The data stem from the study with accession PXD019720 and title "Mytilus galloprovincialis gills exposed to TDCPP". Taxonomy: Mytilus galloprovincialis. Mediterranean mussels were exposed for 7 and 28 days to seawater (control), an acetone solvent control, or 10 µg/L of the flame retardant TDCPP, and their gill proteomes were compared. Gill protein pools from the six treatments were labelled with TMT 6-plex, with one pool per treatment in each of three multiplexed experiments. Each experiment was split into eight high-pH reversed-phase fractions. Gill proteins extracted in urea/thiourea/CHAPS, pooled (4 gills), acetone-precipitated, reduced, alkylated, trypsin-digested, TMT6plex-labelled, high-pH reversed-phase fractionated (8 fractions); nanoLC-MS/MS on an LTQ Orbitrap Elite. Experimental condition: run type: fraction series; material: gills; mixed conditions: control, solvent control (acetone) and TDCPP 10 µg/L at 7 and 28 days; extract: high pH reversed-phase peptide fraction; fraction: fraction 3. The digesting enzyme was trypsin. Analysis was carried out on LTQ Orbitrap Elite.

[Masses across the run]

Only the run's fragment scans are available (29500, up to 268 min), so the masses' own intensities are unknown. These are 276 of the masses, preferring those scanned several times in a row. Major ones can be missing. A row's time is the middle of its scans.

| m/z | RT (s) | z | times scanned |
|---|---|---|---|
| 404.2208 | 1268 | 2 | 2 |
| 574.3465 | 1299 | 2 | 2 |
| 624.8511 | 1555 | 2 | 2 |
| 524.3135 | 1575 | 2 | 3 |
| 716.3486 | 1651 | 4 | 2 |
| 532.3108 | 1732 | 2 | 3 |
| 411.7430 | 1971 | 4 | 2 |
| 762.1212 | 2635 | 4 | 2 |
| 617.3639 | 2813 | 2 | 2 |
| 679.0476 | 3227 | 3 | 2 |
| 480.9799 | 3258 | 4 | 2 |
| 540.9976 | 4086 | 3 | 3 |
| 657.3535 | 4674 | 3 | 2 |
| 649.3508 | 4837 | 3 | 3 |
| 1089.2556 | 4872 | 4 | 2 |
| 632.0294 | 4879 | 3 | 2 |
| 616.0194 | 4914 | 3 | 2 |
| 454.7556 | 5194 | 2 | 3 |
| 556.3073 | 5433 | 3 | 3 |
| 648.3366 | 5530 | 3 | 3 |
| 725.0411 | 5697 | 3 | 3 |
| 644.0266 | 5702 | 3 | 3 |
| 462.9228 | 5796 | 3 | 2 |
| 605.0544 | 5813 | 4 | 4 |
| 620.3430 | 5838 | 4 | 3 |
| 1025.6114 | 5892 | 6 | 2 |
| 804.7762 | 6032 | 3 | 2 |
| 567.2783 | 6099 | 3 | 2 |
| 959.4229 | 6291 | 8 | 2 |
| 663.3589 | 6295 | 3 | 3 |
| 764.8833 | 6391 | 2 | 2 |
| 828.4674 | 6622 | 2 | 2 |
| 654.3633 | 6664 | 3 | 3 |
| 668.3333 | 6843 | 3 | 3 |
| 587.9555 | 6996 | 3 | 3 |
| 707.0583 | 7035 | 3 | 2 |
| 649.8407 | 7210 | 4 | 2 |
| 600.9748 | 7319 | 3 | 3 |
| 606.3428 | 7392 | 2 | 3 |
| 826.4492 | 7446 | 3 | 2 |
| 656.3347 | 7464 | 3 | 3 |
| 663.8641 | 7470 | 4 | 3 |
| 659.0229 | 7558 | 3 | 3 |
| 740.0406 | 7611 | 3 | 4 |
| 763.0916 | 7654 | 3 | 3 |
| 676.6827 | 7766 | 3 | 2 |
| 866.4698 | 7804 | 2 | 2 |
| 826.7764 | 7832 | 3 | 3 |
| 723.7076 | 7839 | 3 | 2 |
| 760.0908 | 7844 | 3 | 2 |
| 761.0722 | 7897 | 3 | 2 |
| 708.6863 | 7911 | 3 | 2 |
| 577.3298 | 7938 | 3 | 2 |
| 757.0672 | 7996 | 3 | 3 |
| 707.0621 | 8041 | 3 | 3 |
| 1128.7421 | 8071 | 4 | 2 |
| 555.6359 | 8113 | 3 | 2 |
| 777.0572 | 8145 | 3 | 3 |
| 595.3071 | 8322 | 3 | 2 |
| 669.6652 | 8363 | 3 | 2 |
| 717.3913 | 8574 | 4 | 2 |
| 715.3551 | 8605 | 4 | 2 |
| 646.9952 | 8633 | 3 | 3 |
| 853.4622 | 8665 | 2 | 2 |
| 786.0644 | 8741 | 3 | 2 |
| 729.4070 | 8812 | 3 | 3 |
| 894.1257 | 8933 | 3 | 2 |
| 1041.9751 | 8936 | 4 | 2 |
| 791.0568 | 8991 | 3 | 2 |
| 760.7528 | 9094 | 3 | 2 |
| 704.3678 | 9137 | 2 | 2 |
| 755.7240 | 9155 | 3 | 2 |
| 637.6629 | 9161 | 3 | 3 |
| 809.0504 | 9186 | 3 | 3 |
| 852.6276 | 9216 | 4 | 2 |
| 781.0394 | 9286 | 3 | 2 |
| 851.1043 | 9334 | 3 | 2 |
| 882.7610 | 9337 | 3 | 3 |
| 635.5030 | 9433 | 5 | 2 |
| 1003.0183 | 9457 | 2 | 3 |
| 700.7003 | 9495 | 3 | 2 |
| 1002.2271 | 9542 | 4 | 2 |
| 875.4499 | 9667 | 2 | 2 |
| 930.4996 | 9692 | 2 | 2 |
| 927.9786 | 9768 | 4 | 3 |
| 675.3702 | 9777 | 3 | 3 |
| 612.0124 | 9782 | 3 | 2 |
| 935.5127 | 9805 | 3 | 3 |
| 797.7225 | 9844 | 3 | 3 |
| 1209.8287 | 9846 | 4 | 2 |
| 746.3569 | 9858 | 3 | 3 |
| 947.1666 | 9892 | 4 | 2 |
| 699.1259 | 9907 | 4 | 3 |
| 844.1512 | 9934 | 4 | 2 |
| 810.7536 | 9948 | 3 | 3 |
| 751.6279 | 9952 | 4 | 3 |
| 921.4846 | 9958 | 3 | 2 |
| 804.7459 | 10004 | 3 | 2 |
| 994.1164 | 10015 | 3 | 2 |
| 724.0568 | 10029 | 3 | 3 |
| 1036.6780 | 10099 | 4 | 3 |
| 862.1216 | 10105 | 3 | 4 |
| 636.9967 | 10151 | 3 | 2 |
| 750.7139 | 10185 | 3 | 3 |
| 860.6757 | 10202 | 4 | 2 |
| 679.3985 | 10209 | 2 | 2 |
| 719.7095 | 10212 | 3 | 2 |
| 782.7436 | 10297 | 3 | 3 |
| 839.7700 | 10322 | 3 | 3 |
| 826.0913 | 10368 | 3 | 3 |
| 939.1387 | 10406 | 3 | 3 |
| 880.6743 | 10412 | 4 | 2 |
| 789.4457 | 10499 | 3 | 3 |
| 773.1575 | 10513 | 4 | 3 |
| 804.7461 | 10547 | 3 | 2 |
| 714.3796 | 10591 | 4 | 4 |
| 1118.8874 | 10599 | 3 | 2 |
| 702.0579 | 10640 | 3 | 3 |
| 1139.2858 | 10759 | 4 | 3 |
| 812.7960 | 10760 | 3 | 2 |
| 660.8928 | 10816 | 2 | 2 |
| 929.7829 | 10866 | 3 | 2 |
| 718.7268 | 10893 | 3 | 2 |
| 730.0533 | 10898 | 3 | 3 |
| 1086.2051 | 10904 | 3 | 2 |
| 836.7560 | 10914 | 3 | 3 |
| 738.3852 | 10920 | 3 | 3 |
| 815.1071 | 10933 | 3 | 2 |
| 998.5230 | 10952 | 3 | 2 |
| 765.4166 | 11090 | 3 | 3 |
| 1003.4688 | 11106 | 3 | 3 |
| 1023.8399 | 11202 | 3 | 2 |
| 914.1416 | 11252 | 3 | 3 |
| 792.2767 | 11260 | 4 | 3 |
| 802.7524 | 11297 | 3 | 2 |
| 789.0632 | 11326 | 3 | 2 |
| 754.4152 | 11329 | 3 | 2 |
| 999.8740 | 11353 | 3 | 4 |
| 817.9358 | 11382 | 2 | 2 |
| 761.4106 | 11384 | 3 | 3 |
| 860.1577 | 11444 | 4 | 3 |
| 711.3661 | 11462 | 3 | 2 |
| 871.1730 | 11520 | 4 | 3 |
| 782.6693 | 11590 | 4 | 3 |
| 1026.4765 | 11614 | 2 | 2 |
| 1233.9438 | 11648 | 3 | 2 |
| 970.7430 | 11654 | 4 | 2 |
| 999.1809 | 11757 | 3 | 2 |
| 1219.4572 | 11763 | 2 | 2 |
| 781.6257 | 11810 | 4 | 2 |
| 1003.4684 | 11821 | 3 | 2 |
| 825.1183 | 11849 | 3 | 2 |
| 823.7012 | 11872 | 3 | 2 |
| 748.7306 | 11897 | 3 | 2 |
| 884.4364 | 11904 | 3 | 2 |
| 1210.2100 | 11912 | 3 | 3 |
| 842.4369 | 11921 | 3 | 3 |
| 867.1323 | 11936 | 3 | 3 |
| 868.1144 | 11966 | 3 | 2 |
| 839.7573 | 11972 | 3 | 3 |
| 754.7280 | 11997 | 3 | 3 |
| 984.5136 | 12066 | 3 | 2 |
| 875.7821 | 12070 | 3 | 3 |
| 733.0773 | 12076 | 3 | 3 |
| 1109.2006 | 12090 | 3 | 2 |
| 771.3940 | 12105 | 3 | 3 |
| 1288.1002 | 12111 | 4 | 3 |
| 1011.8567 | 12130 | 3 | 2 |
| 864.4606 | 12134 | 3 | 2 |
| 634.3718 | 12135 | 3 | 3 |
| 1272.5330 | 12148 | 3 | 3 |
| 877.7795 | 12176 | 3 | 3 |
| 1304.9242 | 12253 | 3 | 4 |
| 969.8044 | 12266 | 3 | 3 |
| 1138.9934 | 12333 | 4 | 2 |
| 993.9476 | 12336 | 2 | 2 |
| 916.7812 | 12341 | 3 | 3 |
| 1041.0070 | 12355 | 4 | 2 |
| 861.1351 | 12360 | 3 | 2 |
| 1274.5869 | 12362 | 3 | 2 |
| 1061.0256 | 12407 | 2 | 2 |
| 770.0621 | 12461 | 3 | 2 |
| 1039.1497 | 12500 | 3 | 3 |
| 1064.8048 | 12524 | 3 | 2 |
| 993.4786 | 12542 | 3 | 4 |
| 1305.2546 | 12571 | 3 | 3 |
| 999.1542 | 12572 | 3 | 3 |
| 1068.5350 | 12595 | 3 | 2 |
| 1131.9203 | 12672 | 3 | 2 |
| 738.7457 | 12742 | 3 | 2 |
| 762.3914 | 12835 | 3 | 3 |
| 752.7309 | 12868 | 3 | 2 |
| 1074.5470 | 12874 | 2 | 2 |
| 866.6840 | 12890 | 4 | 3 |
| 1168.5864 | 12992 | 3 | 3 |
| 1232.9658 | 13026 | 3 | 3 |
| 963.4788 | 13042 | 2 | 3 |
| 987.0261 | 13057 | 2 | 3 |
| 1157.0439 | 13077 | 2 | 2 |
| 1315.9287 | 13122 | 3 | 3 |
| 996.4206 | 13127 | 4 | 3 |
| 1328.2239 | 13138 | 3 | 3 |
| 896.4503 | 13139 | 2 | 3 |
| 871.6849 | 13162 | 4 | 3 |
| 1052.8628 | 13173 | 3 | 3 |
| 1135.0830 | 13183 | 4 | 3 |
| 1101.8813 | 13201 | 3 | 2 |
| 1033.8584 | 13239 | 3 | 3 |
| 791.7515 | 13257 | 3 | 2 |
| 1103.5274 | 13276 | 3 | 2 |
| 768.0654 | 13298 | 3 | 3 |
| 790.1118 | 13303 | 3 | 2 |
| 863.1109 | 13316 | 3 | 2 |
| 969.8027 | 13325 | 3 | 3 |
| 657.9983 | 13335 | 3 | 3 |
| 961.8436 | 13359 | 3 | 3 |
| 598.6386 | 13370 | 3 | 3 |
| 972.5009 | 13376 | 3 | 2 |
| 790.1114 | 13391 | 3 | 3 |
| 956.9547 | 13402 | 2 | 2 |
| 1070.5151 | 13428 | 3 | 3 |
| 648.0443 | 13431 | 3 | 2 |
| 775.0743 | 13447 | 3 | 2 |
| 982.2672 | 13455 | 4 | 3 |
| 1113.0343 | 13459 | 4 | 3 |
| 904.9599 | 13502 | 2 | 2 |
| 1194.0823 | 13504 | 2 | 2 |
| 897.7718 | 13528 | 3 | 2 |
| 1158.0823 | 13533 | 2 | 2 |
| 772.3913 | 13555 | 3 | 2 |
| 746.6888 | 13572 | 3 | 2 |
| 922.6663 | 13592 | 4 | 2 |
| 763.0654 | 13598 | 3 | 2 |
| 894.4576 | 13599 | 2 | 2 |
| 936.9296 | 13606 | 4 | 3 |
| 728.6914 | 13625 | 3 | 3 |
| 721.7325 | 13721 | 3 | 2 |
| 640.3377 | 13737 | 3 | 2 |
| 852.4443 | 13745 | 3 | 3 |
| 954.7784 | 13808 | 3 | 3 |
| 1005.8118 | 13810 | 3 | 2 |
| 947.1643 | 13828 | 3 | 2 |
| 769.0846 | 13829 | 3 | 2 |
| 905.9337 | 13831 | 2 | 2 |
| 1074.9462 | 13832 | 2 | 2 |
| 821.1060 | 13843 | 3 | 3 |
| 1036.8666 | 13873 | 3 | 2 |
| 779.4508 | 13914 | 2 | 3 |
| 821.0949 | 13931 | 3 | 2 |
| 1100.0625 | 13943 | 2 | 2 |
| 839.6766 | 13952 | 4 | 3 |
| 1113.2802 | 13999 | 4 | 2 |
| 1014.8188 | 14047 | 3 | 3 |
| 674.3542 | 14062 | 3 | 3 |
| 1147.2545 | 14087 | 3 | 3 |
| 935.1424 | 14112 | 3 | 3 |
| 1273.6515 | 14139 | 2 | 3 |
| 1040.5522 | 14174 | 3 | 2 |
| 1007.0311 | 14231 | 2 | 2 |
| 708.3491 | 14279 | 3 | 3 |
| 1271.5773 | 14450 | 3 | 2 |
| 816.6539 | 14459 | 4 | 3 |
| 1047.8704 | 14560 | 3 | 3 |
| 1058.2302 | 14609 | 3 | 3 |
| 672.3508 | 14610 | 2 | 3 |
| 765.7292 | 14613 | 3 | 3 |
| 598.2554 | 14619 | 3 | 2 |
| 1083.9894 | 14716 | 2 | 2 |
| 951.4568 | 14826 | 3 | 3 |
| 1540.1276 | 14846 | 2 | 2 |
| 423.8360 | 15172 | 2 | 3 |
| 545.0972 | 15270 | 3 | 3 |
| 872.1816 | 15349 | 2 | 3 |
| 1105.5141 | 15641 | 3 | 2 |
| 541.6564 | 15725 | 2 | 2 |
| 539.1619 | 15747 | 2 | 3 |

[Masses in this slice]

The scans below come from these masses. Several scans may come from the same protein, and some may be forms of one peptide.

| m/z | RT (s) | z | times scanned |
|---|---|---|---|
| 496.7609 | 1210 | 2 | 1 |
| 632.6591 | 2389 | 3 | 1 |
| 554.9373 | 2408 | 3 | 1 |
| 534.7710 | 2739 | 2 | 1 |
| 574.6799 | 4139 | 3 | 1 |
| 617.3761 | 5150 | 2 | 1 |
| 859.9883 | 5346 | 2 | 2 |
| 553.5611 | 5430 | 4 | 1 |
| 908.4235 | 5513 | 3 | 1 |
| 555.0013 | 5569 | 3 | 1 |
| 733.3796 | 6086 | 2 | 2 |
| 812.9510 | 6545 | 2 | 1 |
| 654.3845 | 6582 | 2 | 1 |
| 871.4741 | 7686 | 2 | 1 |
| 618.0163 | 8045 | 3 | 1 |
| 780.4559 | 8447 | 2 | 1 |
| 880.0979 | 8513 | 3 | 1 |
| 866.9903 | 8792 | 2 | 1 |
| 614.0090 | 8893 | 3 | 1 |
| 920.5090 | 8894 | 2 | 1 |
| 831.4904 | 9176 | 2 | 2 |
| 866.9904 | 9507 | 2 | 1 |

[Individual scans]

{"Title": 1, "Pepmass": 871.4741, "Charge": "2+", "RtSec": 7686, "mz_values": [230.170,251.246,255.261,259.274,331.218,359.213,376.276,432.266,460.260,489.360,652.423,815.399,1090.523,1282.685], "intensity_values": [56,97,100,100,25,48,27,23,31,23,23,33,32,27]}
Candidate: (tmt)-ETPEEFQYIK(tmt)
Reliability: 0.99
Protein: SCO-spondin (MGAL_10B040589, A0A8B6DPQ0)
Fragment ions: whole tag 230.170, b1 359.213, b5 815.399, b7 1090.523, b2 460.260, y8 1282.685, y1 376.276, a1 331.218, y2 489.360, a2 432.266, y3 652.423

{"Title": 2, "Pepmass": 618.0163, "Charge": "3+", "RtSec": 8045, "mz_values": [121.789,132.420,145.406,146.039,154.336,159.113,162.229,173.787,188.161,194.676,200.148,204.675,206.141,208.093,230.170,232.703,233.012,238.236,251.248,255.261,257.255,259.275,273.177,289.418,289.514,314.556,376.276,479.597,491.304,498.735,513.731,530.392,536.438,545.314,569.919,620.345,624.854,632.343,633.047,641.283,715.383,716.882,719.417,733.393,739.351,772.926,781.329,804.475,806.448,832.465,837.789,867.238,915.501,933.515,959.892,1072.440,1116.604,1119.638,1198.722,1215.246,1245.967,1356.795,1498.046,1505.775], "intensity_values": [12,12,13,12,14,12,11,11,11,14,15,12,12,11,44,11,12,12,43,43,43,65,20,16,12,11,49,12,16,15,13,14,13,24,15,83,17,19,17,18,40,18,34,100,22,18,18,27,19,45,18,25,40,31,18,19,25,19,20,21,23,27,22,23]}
Candidate: (tmt)-IDSSTVTLSVEDK(tmt)
Reliability: 0.99
Protein: SCO-spondin (MGAL_10B040589, A0A8B6DPQ0)
Fragment ions: b5 733.393, y3 620.345, y1 376.276, b6 832.465, whole tag 230.170, b7-H2O 915.501, b5-H2O 715.383, y4 719.417, b7 933.515, b3 545.314, y5 806.448, b4 632.343, y8 1119.638, y2 491.304

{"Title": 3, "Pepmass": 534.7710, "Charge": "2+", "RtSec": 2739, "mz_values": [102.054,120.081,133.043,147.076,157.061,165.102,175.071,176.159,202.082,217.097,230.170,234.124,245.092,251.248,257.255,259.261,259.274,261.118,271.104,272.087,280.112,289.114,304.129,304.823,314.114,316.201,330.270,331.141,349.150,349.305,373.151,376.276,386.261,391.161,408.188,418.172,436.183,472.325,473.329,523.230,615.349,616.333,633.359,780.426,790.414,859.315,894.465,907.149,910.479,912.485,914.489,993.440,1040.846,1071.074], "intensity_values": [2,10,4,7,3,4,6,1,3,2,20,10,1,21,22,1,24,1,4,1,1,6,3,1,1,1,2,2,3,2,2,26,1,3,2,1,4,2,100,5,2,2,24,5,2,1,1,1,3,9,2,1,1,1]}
Candidate: SSNFC(cam)PK(tmt)
Reliability: 0.99
Protein: SCO-spondin (MGAL_10B040589, A0A8B6DPQ0)
Fragment ions: y2 473.329, y1 376.276, y3 633.359, whole tag 230.170, immonium F 120.081, a2 147.076, b2 175.071, b3 289.114, y4 780.426, b4 436.183, b3-H2O 271.104, immonium C(cam) 133.043, int SN 202.082, int SNF 349.150, b2-H2O 157.061, y3-H2O 615.349, int SNF-H2O 331.141, y3-NH3 616.333, a4 408.188, b4-H2O 418.172, y5 894.465, b3-NH3 272.087, a3 261.118

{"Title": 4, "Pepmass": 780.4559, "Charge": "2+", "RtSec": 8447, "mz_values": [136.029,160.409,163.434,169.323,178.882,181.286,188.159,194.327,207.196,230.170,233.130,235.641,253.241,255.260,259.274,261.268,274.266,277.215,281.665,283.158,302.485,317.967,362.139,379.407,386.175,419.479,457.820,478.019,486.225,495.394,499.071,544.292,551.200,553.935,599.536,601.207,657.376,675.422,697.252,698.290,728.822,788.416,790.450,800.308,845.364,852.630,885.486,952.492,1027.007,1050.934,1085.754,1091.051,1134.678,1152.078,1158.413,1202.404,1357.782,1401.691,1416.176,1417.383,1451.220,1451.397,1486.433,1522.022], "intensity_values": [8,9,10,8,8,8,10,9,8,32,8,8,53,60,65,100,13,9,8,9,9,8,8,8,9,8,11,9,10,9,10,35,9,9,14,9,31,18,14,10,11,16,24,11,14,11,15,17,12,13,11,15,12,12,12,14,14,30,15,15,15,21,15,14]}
Candidate: (tmt)-GAADLIDGIEK(tmt)
Reliability: 0.90
Protein: Uncharacterized protein (MGAL_10B023826, A0A8B6HNK7)
Fragment ions: b4 544.292, whole tag 230.170, b5 657.376, y5 790.450, y4 675.422, b7 885.486

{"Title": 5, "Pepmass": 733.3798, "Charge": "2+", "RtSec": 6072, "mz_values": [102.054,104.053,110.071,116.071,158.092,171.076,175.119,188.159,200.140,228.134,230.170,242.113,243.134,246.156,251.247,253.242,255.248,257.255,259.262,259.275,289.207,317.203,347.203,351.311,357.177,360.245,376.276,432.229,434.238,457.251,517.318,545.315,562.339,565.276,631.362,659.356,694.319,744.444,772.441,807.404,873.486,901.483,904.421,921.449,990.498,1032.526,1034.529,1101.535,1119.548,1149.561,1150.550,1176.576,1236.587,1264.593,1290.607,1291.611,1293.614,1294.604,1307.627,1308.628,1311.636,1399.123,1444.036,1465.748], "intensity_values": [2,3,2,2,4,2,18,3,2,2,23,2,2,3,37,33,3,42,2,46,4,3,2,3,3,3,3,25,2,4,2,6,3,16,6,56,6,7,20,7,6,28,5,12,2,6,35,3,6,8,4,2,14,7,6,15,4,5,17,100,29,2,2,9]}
Candidate: (tmt)-SDLNIEMSTAR
Reliability: 0.99
Protein: SCO-spondin (MGAL_10B040589, A0A8B6DPQ0)
Fragment ions: b4 659.356, y9 1034.529, b6 901.483, b2 432.229, whole tag 230.170, b5 772.441, y1 175.119, y5 565.276, y8 921.449, prec 1465.748, y10 1149.561, a5 744.444, y7 807.404, b7 1032.526, b3 545.315, a6 873.486, a4 631.362, b8 1119.548, y6 694.319, y8-NH3 904.421, y1-NH3 158.092, a1 289.207, immonium M 104.053, int NIE 357.177, b1 317.203, y2 246.156, b8-H2O 1101.535, a3 517.318, y4 434.238, y3 347.203, immonium E 102.054

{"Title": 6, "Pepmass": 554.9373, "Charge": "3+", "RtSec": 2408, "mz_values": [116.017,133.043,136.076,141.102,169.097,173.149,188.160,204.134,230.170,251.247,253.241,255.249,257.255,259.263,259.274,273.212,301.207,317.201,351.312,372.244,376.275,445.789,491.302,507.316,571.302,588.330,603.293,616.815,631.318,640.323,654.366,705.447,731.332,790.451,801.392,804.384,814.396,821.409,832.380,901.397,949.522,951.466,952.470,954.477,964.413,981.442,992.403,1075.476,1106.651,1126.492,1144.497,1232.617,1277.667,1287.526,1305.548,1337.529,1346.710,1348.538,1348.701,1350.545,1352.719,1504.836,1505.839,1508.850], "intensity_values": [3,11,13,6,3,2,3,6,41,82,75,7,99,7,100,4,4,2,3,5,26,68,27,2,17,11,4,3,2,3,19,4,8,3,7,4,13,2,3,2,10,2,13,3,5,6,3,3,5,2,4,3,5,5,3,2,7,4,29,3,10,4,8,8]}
Candidate: (tmt)-RSDC(cam)TC(cam)YDK(tmt)
Reliability: 0.99
Protein: SCO-spondin (MGAL_10B040589, A0A8B6DPQ0)
Fragment ions: whole tag 230.170, y2 491.302, y1 376.275, y3 654.366, b3-NH3 571.302, y4 814.396, immonium Y 136.076, immonium C(cam) 133.043, b3 588.330, b4-NH3 731.332, b8 1287.526, b5-NH3 832.380, y6 1075.476, b6-NH3 992.403

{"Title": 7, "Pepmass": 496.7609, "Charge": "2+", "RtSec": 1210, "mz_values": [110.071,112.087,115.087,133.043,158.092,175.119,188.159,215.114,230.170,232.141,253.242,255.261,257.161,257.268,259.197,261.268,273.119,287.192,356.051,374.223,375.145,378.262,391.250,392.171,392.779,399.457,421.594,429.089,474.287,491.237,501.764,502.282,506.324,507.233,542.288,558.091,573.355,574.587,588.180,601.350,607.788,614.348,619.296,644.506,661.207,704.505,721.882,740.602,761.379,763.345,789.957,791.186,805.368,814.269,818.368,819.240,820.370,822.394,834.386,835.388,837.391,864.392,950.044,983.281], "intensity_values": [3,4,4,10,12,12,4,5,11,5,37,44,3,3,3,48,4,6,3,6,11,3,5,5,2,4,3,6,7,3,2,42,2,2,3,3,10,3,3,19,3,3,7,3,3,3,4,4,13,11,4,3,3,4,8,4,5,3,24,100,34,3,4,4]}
Candidate: (tmt)-GSQVC(cam)GR
Reliability: 0.99
Protein: Ectoine hydroxylase (MGAL_10B050214, A0A8B6EA29)
Fragment ions: b3 502.282, b4 601.350, b5 761.379, y1 175.119, y1-NH3 158.092, whole tag 230.170, y3-NH3 375.145, a4 573.355, immonium C(cam) 133.043, y5 619.296, a3 474.287, b2 374.223, b1 287.192, y3 392.171, y2 232.141, y2-NH3 215.114, immonium R-NH3 112.087, a1 259.197, y4 491.237

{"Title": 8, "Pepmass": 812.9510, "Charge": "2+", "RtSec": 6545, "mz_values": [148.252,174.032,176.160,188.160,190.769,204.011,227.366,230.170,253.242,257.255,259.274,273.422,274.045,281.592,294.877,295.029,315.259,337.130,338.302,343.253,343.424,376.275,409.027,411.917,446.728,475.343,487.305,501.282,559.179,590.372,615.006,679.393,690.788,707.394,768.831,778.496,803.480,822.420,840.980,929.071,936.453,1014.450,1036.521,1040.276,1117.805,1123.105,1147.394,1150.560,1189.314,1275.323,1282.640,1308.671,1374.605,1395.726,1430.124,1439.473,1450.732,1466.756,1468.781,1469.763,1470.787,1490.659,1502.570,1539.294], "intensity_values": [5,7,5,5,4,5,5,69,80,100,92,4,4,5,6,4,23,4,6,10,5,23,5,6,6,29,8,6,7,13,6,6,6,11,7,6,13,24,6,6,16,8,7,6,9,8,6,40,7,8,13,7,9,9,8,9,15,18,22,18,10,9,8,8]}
Candidate: (tmt)-IGSGYDNVDVK(tmt)
Reliability: 0.99
Protein: C-terminal-binding protein 2 (MGAL_10B051671, A0A8B6H0Z8)
Fragment ions: whole tag 230.170, b9 1150.560, y2 475.343, b6 822.420, y1 376.275, a1 315.259, b7 936.453, y10 1282.640, y5 803.480, y3 590.372, b5 707.394, b1 343.253, b3 487.305, a5 679.393

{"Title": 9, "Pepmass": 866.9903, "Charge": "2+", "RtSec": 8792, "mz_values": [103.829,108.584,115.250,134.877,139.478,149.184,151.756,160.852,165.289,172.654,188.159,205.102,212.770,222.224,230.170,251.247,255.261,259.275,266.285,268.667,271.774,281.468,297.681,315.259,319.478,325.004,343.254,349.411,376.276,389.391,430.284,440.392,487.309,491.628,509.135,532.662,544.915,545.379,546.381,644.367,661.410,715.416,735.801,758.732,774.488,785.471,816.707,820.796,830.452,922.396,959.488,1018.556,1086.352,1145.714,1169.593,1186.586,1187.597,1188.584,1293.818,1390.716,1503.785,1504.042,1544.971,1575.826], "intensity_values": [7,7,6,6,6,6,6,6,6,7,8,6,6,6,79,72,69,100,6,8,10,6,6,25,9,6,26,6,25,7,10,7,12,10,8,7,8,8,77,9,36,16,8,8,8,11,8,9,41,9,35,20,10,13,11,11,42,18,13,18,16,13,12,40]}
Candidate: (tmt)-ISGLDDEIN(deam)GLK(tmt)
Reliability: 0.99
Protein: SCO-spondin (MGAL_10B040589, A0A8B6DPQ0)
Fragment ions: whole tag 230.170, y3 546.381, b9 1187.597, b6 830.452, y4 661.410, b7 959.488, b1 343.254, y1 376.276, a1 315.259, y7 1018.556, y11 1390.716, b5 715.416, b3 487.309, b9-H2O 1169.593, b2 430.284, y5 774.488

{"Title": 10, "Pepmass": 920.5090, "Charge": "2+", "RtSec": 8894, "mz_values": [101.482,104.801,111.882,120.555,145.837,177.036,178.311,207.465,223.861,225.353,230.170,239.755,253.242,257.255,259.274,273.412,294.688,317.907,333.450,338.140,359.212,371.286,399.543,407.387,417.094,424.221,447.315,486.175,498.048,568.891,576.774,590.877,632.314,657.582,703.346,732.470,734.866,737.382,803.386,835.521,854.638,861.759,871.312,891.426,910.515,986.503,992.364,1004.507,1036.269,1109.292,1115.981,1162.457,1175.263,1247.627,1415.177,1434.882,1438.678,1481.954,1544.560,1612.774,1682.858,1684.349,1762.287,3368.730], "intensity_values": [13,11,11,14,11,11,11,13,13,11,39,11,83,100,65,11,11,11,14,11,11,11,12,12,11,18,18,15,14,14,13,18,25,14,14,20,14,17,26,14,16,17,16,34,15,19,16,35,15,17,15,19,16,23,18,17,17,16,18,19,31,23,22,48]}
Candidate: (tmt)-EGSEATSIIEFAK(tmt)
Reliability: 0.90
Protein: SCO-spondin (MGAL_10B040589, A0A8B6DPQ0)
Fragment ions: whole tag 230.170, b8 1004.507, b7 891.426, b4 632.314, b8-H2O 986.503, y2 447.315, b5 703.346, b1 359.212

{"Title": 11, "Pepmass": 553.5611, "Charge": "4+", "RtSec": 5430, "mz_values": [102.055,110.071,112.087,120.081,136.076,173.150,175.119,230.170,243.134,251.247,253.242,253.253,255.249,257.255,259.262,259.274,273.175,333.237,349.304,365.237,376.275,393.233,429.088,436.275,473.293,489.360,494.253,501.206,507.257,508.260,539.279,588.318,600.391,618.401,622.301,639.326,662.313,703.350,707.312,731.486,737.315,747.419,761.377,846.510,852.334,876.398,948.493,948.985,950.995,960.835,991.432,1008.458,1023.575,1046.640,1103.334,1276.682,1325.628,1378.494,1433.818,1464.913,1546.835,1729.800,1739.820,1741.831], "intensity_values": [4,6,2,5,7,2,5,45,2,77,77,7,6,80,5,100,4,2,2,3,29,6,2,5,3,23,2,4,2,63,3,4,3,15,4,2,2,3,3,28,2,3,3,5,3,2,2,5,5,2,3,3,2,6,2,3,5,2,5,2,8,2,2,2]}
Candidate: (tmt)-YDNRDDK(tmt)DLEIK(tmt)
Reliability: 0.99
Protein: SCO-spondin (MGAL_10B040589, A0A8B6DPQ0)
Fragment ions: b2 508.260, whole tag 230.170, y1 376.275, y4 731.486, y2 489.360, y3 618.401, immonium Y 136.076, b1 393.233, y8 1433.818, y5 846.510, b3 622.301, int DNRD 501.206, int DDK(tmt) 588.318, immonium E 102.055, b6 1008.458, b6-NH3 991.432, b4-NH3 761.377, y3-H2O 600.391, int DDK(tmt)D 703.350, a1 365.237, b5-NH3 876.398, immonium R-NH3 112.087, b8³⁺ 494.253

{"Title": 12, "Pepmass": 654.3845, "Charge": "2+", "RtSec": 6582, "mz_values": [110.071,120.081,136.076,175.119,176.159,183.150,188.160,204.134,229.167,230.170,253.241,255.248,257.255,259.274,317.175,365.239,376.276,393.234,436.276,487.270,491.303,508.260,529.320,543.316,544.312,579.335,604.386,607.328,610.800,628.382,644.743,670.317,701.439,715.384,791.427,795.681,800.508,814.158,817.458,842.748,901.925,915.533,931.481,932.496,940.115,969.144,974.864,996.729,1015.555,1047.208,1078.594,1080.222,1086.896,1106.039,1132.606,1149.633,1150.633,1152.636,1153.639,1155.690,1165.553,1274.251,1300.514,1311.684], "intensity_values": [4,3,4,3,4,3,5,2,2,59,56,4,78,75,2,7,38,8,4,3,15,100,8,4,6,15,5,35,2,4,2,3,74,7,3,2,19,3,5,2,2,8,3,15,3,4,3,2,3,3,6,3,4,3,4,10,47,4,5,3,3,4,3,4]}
Candidate: (tmt)-YDVPIDK(tmt)
Reliability: 0.99
Protein: Solute carrier family 44 (Choline transporter-like protein), member 1 (MGAL_10B025037, A0A8B6HK85)
Fragment ions: b2 508.260, y4 701.439, whole tag 230.170, y1 376.276, b3 607.328, y5 800.508, a3 579.335, b6 932.496, y2 491.303, y6 915.533, b1 393.234, a1 365.239, y3 604.386, b5 817.458, immonium Y 136.076

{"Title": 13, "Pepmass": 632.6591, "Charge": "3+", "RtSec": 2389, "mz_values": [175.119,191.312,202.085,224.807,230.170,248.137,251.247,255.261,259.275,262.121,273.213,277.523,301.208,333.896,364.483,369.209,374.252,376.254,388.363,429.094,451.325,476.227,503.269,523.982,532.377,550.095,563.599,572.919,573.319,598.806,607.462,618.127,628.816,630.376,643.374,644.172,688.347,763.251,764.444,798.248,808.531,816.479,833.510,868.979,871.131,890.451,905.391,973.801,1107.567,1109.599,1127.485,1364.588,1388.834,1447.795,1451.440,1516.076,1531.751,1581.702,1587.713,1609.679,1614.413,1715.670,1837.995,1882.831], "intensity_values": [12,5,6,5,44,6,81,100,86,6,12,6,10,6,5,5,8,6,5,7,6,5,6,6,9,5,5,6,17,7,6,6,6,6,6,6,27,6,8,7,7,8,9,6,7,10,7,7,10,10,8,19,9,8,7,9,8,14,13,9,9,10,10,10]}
Candidate: (tmt)-ATGNDC(cam)GGTSVDK(tmt)R
Reliability: 0.99
Protein: a variant or close relative of Heat shock 70 kDa protein 12A (MGAL_10B039141, A0A8B6FMN8)
Fragment ions: whole tag 230.170, b5 688.347, b12 1364.588, b4 573.319, a1 273.213, y1 175.119, b1 301.208, y5 833.510, y2 532.377, y5-NH3 816.479, b7 905.391, y3-NH3 630.376

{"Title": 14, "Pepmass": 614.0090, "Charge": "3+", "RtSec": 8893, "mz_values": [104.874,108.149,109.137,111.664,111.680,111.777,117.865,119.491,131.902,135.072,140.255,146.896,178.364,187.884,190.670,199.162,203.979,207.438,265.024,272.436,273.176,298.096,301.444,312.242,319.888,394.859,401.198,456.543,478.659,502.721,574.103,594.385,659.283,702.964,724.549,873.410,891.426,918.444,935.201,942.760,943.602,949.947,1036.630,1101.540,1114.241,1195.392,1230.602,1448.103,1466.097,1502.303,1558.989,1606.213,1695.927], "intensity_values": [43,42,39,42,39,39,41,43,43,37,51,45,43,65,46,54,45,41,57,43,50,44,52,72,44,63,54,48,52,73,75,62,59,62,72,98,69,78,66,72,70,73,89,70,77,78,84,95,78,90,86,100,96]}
Candidate: (tmt)-EGSEATSIIEFAK(tmt)
Reliability: 0.90
Protein: SCO-spondin (MGAL_10B040589, A0A8B6DPQ0)
Fragment ions: b7-H2O 873.410, y7 1036.630, b7 891.426, y3 594.385

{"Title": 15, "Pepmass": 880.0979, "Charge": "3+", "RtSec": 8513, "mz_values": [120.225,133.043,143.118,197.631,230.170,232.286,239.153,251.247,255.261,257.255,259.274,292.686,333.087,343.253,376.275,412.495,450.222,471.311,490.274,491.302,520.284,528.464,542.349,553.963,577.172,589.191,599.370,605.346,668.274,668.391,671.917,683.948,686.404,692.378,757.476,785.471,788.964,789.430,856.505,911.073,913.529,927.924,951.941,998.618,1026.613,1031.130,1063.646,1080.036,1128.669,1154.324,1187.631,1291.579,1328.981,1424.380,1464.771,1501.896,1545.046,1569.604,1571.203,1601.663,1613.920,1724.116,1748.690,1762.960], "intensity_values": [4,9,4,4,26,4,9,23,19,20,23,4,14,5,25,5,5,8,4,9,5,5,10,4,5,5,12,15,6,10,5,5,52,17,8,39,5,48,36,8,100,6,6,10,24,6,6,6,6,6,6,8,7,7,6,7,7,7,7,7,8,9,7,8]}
Candidate: (tmt)-IQAGSVAGIC(cam)GDFDDNPSNDK(tmt)
Reliability: 0.99
Protein: SCO-spondin (MGAL_10B040589, A0A8B6DPQ0)
Fragment ions: b8 913.529, b5 686.404, y5 789.430, b6 785.471, b7 856.505, whole tag 230.170, y1 376.275, b9 1026.613, y4 692.378, y3 605.346, int C(cam)GD 333.087, b4 599.370, b5-H2O 668.391, b3 542.349, a9 998.618, y2 491.302, immonium C(cam) 133.043, a6 757.476, b2 471.311, b1 343.253

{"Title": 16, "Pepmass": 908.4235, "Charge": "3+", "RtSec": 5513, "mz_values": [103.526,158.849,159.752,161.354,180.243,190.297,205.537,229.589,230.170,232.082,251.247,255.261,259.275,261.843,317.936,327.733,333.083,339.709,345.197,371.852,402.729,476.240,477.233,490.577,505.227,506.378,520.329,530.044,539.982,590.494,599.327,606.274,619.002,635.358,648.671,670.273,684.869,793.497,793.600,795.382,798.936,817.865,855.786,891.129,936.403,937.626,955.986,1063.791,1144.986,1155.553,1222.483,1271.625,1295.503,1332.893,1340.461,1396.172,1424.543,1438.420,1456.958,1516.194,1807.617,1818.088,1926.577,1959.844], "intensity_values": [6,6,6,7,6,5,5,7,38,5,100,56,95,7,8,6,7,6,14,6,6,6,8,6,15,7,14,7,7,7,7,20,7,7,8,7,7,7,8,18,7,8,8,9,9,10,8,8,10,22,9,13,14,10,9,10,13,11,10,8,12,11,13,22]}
Candidate: (tmt)-DC(cam)TPTC(cam)SEDEFK(tmt)C(cam)DSGK(tmt)
Reliability: 0.90
Protein: SCO-spondin (MGAL_10B040589, A0A8B6DPQ0)
Fragment ions: whole tag 230.170, b3 606.274, y5 795.382, b2 505.227, b9 1295.503, b1 345.197, y3 520.329, b10 1424.543, a2 477.233, y4 635.358

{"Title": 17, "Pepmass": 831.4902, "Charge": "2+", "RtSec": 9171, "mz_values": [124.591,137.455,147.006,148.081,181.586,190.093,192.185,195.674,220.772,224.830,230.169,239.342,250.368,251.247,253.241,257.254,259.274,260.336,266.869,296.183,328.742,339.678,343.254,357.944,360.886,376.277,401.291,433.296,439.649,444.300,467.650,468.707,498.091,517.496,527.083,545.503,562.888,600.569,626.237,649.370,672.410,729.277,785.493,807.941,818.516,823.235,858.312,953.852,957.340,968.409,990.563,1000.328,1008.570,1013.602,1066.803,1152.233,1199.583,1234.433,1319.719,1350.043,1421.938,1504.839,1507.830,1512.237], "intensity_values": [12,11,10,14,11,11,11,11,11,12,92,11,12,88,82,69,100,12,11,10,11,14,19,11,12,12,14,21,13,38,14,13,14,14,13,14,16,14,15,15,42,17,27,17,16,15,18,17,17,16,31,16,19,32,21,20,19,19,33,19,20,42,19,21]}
Candidate: (tmt)-ITVELLDSEGK(tmt)
Reliability: 0.99
Protein: SCO-spondin (MGAL_10B040589, A0A8B6DPQ0)
Fragment ions: whole tag 230.169, b4 672.410, b2 444.300, y10 1319.719, b7 1013.602, y7 990.563, b5 785.493, y2 433.296, b1 343.254, y4 649.370, y1 376.277

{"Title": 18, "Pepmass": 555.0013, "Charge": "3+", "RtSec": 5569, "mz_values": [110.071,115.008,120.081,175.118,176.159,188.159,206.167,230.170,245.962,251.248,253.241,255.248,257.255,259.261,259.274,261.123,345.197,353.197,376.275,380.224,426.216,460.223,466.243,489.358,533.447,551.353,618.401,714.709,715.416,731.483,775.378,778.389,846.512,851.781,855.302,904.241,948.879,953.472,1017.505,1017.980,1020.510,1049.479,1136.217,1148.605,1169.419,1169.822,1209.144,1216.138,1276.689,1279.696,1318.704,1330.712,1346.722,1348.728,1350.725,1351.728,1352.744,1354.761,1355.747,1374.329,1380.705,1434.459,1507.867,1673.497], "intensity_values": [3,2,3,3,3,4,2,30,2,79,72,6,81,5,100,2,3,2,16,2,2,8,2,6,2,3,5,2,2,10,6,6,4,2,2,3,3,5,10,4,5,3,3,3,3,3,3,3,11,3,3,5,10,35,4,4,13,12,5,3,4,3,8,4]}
Compared with scan 11, this peptide measures about 548.23 Da lighter. Recurring here: scan 11's y1, y2, y3, y4 and y5. Shifted by that mass: scan 11's b6 to 460.223 (b2 here).
Candidate: (tmt)-DDK(tmt)DLEIK(tmt)
Reliability: 0.90
Protein: SCO-spondin (MGAL_10B040589, A0A8B6DPQ0)
Fragment ions: whole tag 230.170, y1 376.275, y4 731.483, b2 460.223, y2 489.358, y3 618.401, y5 846.512, b1 345.197

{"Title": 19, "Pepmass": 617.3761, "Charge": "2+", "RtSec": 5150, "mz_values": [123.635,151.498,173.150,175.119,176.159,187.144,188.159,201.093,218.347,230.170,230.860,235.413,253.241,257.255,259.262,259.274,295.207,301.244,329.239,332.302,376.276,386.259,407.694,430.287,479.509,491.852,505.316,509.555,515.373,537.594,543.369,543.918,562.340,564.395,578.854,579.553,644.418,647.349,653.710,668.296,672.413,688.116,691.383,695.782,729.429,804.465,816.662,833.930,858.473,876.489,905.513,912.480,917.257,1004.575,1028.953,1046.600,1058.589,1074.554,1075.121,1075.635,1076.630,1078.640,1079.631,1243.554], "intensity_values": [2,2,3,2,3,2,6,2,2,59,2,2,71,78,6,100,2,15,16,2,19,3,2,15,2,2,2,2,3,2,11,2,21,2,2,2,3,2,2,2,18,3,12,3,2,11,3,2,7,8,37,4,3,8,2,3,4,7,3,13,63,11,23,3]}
Candidate: (tmt)-VTLEGEK(tmt)
Reliability: 0.85
Protein: SCO-spondin (MGAL_10B040589, A0A8B6DPQ0)
Fragment ions: whole tag 230.170, y6 905.513, y3 562.340, y1 376.276, b4 672.413, b1 329.239, a1 301.244, b2 430.287, y4 691.383, b3 543.369, y5 804.465, b6 858.473, a4 644.418, a3 515.373, y2 505.316, b5 729.429

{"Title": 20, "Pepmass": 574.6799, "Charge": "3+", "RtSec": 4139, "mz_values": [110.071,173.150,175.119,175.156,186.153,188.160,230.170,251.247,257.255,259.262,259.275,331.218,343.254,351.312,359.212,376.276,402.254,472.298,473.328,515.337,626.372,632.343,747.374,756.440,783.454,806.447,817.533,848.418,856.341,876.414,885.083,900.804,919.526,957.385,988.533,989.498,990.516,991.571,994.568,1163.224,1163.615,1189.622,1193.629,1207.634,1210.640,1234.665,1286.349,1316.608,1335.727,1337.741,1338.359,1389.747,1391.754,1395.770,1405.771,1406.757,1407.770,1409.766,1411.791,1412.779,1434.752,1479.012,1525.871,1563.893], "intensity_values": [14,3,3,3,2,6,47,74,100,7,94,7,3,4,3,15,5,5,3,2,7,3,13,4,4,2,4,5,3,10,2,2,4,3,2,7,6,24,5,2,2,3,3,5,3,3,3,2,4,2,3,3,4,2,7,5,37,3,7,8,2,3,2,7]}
Candidate: (tmt)-TATEDEIK(tmt)K(tmt)
Reliability: 0.90
Protein: DnaJ homolog subfamily B member 5 (MGAL_10B077170, A0A8B6FT00)
Fragment ions: whole tag 230.170, y1 376.276, b5 747.374, b6 876.414, b1 331.218, b7 989.498, b2 402.254, a6 848.418, b4 632.343

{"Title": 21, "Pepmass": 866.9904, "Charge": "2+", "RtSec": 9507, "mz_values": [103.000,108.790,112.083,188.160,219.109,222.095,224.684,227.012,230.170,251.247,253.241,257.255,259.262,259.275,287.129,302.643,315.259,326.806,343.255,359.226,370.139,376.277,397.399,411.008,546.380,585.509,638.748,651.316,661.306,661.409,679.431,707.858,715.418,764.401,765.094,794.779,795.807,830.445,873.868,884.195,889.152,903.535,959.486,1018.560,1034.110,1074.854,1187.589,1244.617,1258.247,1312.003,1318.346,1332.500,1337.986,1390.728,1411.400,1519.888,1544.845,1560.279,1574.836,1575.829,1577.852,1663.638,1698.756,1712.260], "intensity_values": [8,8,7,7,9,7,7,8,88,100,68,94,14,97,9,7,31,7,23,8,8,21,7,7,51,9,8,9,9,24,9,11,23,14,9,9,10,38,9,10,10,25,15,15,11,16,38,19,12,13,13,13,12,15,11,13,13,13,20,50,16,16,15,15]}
The same precursor as scan 9, but 12 min later. Shared peaks include scan 9's b6, b7, b9, y1, y3, y4, y7 and y11.
Candidate: (tmt)-ISGLDDEIN(deam)GLK(tmt)
Reliability: 0.99
Protein: SCO-spondin (MGAL_10B040589, A0A8B6DPQ0)
Fragment ions: whole tag 230.170, y3 546.380, b6 830.445, b9 1187.589, a1 315.259, y6 903.535, y4 661.409, b1 343.255, b5 715.418, y1 376.277, b10 1244.617, b7 959.486, y7 1018.560, y11 1390.728

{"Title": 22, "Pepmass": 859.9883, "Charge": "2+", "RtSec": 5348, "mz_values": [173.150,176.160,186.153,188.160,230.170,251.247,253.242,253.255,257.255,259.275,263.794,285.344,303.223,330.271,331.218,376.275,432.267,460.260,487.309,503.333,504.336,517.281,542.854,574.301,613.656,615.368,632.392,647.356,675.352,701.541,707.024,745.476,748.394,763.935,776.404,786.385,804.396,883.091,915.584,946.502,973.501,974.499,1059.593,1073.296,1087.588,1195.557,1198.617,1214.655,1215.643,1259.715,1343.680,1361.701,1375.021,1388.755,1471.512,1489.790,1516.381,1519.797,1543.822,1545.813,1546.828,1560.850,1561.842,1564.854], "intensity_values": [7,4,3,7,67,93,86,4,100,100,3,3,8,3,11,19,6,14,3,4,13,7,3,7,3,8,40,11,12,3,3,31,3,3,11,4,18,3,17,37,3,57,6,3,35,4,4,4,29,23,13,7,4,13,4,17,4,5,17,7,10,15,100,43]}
Candidate: (tmt)-TEGGTEGIIQQK(tmt)
Reliability: 0.99
Protein: SCO-spondin (MGAL_10B040589, A0A8B6DPQ0)
Fragment ions: whole tag 230.170, b8 974.499, y3 632.392, a8 946.502, b9 1087.588, y4 745.476, b10 1215.643, y10 1259.715, y1 376.275, b6 804.396, y6 915.584, b2 460.260, y2 504.336, y11 1388.755, b5 675.352, b1 331.218, a5 647.356, a6 776.404, a1 303.223, y3-NH3 615.368, b4 574.301, b3 517.281, a9 1059.593, a2 432.267, b10-NH3 1198.617, b6-H2O 786.385, y2-NH3 487.309

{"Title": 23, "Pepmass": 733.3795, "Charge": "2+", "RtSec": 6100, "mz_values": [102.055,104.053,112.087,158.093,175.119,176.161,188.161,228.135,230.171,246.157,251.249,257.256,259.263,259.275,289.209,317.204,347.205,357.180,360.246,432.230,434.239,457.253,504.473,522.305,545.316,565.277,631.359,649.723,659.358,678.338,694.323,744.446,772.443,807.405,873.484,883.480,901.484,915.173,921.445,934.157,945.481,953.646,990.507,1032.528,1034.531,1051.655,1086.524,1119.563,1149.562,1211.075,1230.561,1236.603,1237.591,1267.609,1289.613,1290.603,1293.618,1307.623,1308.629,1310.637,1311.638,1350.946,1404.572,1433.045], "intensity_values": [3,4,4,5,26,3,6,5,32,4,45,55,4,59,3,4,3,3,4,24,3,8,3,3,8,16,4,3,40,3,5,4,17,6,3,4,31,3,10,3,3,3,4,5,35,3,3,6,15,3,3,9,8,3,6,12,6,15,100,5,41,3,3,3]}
Same precursor as scan 5 and at about the same time. The peaks in common include scan 5's y3, y4, y5, y6, y7, y8, y9 and y10.
Candidate: (tmt)-SDLNIEMSTAR
Reliability: 0.99
Protein: SCO-spondin (MGAL_10B040589, A0A8B6DPQ0)
Fragment ions: b4 659.358, y9 1034.531, whole tag 230.171, b6 901.484, y1 175.119, b2 432.230, b5 772.443, y5 565.277, y10 1149.562, y8 921.445, b3 545.316, y7 807.405, b8 1119.563, y6 694.323, b7 1032.528, y1-NH3 158.093, a4 631.359, a5 744.446, b1 317.204, immonium R-NH3 112.087, y2 246.157, immonium M 104.053, b6-H2O 883.480, a1 289.209, int NIE 357.180, immonium E 102.055, y3 347.205, y4 434.239

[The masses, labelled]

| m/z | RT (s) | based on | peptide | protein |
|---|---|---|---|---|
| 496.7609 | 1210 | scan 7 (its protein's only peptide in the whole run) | (tmt)-GSQVC(cam)GR | Ectoine hydroxylase (A0A8B6EA29) (rests on one peptide) |
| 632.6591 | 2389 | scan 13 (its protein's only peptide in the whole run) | (tmt)-ATGNDC(cam)GGTSVDK(tmt)R | a variant or close relative of Heat shock 70 kDa protein 12A (A0A8B6FMN8) (rests on one peptide) |
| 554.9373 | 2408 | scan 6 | (tmt)-RSDC(cam)TC(cam)YDK(tmt) | SCO-spondin (A0A8B6DPQ0) |
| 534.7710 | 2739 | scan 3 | SSNFC(cam)PK(tmt) | SCO-spondin (A0A8B6DPQ0) |
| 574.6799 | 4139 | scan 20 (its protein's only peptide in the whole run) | (tmt)-TATEDEIK(tmt)K(tmt) | DnaJ homolog subfamily B member 5 (A0A8B6FT00) (rests on one peptide) |
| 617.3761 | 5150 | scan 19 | (tmt)-VTLEGEK(tmt) | SCO-spondin (A0A8B6DPQ0) |
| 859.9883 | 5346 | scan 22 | (tmt)-TEGGTEGIIQQK(tmt) | SCO-spondin (A0A8B6DPQ0) |
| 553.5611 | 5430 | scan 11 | (tmt)-YDNRDDK(tmt)DLEIK(tmt) | SCO-spondin (A0A8B6DPQ0) |
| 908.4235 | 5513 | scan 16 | (tmt)-DC(cam)TPTC(cam)SEDEFK(tmt)C(cam)DSGK(tmt) | SCO-spondin (A0A8B6DPQ0) |
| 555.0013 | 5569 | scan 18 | (tmt)-DDK(tmt)DLEIK(tmt) | SCO-spondin (A0A8B6DPQ0) |
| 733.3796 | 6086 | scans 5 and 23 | (tmt)-SDLNIEMSTAR | SCO-spondin (A0A8B6DPQ0) |
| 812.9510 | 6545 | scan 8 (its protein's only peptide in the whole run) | (tmt)-IGSGYDNVDVK(tmt) | C-terminal-binding protein 2 (A0A8B6H0Z8) (rests on one peptide) |
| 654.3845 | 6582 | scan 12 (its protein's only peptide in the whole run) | (tmt)-YDVPIDK(tmt) | Solute carrier family 44 (Choline transporter-like protein), member 1 (A0A8B6HK85) (rests on one peptide) |
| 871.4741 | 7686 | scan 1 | (tmt)-ETPEEFQYIK(tmt) | SCO-spondin (A0A8B6DPQ0) |
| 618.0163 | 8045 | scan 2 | (tmt)-IDSSTVTLSVEDK(tmt) | SCO-spondin (A0A8B6DPQ0) |
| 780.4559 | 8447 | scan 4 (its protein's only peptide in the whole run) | (tmt)-GAADLIDGIEK(tmt) | Uncharacterized protein (A0A8B6HNK7) (rests on one peptide) |
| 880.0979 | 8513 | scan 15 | (tmt)-IQAGSVAGIC(cam)GDFDDNPSNDK(tmt) | SCO-spondin (A0A8B6DPQ0) |
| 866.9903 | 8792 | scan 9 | (tmt)-ISGLDDEIN(deam)GLK(tmt) | SCO-spondin (A0A8B6DPQ0) |
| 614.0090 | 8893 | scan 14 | (tmt)-EGSEATSIIEFAK(tmt) | SCO-spondin (A0A8B6DPQ0) |
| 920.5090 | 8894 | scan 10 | (tmt)-EGSEATSIIEFAK(tmt) | SCO-spondin (A0A8B6DPQ0) |
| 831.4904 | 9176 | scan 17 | (tmt)-ITVELLDSEGK(tmt) | SCO-spondin (A0A8B6DPQ0) |
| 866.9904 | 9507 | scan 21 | (tmt)-ISGLDDEIN(deam)GLK(tmt) | SCO-spondin (A0A8B6DPQ0) |

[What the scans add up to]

- Scans 1, 2, 3, 5, 6, 9, 10, 11, 14, 15, 16, 17, 18, 19, 21, 22 and 23: 14 peptides of SCO-spondin (MGAL_10B040589, A0A8B6DPQ0). These scans cover residues 211-222, 362-382, 493-499, 638-648, 671-677, 945-953, 1240-1252, 1536-1552, 1681-1692, 1970-1982, 2692-2701, 3646-3657 and 3713-3723 of its 4032 residues.